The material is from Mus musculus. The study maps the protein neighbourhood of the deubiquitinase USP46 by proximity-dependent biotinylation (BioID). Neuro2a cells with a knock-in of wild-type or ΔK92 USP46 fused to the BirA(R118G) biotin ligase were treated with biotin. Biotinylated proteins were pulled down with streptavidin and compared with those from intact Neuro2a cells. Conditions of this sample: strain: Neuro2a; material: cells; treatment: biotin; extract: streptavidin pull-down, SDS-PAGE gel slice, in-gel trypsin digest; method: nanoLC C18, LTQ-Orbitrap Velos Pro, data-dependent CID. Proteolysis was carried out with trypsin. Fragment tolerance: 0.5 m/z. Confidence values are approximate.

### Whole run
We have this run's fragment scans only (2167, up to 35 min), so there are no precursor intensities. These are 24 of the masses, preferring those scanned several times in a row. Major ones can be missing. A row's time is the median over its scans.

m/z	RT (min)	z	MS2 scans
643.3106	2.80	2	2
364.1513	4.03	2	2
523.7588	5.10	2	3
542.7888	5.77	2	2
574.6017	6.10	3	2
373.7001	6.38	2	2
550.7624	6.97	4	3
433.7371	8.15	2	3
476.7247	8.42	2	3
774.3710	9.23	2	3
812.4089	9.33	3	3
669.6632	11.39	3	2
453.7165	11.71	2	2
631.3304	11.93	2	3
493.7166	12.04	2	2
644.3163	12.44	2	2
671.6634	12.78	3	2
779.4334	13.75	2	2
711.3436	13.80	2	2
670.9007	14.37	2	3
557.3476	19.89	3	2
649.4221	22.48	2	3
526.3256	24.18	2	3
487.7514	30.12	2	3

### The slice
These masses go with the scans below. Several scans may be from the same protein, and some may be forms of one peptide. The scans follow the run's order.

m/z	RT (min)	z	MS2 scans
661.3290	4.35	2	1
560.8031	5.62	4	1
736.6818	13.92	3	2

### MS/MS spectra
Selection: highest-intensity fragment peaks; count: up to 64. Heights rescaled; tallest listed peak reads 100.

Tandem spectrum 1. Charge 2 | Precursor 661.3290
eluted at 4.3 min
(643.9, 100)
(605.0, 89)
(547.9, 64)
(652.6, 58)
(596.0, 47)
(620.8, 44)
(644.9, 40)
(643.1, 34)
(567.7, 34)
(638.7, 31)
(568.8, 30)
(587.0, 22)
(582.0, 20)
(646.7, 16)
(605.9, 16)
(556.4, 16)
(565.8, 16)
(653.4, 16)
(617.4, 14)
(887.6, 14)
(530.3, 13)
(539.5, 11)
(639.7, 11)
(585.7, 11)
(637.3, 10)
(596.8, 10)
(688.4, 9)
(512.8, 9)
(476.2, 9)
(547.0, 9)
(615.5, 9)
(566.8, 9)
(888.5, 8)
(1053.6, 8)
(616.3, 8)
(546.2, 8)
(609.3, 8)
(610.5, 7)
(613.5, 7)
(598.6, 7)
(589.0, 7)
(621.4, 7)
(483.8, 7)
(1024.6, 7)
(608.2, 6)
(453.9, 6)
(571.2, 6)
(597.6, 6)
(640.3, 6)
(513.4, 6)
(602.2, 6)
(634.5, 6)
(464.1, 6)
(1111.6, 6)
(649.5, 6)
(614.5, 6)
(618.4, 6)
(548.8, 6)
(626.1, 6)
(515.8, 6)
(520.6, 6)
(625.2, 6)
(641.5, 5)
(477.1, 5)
Assigned peaks:
y5+: 530.3
y6+: 617.4
y7+: 688.4
y9+: 887.6
y10+: 1024.6
y10++: 512.8
y11+: 1111.6
y11++: 556.4
y12++: 605.0
b6+: 634.5
b11+: 1053.6
b12++ or y12-H2O++: 596.0
precursor-H2O++: 652.6
y6+ 13C: 618.4
y9+ 13C: 888.5
Proposed peptide: IPSHAQASSSSHI [99%]
Source protein: MAGE family member B6B1 (Mageb6b2, A2AHM1)

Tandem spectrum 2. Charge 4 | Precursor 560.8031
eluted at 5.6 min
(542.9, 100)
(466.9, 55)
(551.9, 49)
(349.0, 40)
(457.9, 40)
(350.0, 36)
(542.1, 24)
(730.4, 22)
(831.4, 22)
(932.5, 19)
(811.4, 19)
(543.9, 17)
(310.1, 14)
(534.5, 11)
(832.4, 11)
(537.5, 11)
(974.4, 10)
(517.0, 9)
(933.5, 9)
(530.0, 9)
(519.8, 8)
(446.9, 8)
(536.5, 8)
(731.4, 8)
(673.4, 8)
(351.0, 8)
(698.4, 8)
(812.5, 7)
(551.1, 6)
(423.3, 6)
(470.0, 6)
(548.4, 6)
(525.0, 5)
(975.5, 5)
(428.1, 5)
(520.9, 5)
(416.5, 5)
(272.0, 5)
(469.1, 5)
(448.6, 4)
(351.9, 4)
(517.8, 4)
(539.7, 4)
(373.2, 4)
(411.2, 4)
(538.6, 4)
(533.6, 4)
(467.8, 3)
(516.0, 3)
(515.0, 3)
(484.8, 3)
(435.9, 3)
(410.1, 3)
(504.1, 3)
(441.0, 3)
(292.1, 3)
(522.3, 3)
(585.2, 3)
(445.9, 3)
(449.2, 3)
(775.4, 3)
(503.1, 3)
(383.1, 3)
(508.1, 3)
Assigned peaks:
y6+: 673.4
y10++: 536.5
y14++: 811.4
b15+++: 551.9
b6++ or b4-NH3+: 310.1
Proposed peptide: SAPAYKM(ox)QFKNNVASLVINK selected as M+1 [95%]
Source protein: Titin (Ttn, A2ASS6)

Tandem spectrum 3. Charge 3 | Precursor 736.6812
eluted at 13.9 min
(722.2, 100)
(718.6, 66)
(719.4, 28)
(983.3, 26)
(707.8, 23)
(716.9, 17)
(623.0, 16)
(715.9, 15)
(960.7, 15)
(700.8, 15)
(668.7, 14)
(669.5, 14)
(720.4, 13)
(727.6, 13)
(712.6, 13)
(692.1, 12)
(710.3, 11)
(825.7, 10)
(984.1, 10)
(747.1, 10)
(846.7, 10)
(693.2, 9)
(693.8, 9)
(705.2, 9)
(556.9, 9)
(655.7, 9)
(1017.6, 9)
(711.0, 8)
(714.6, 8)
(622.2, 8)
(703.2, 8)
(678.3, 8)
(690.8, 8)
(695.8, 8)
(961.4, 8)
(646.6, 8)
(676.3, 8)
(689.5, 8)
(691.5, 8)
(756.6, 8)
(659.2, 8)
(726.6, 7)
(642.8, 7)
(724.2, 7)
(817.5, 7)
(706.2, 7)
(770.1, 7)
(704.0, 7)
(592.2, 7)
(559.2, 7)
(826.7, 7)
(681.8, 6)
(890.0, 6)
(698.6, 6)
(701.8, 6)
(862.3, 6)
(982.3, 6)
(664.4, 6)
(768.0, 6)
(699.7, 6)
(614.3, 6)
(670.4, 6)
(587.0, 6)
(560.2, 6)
Assigned peaks: none made
Proposed peptide: no reliable match

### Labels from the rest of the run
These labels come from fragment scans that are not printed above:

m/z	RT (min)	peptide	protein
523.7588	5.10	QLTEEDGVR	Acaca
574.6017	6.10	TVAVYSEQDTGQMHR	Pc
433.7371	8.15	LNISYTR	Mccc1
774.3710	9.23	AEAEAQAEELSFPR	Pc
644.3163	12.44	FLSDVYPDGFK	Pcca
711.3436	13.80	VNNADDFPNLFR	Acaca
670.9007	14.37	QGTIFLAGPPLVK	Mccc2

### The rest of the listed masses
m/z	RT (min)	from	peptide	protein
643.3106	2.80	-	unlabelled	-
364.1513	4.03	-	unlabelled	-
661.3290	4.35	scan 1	IPSHAQASSSSHI	Mageb6b2
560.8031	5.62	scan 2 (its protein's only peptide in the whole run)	SAPAYKM(ox)QFKNNVASLVINK selected as M+1	Ttn (rests on one peptide)
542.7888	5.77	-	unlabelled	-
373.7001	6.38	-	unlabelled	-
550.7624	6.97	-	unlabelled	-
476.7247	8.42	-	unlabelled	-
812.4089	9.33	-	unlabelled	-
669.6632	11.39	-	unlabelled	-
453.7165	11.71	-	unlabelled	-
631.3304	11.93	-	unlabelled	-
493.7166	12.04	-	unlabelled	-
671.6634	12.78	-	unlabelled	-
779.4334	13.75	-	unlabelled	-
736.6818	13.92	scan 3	unlabelled	-
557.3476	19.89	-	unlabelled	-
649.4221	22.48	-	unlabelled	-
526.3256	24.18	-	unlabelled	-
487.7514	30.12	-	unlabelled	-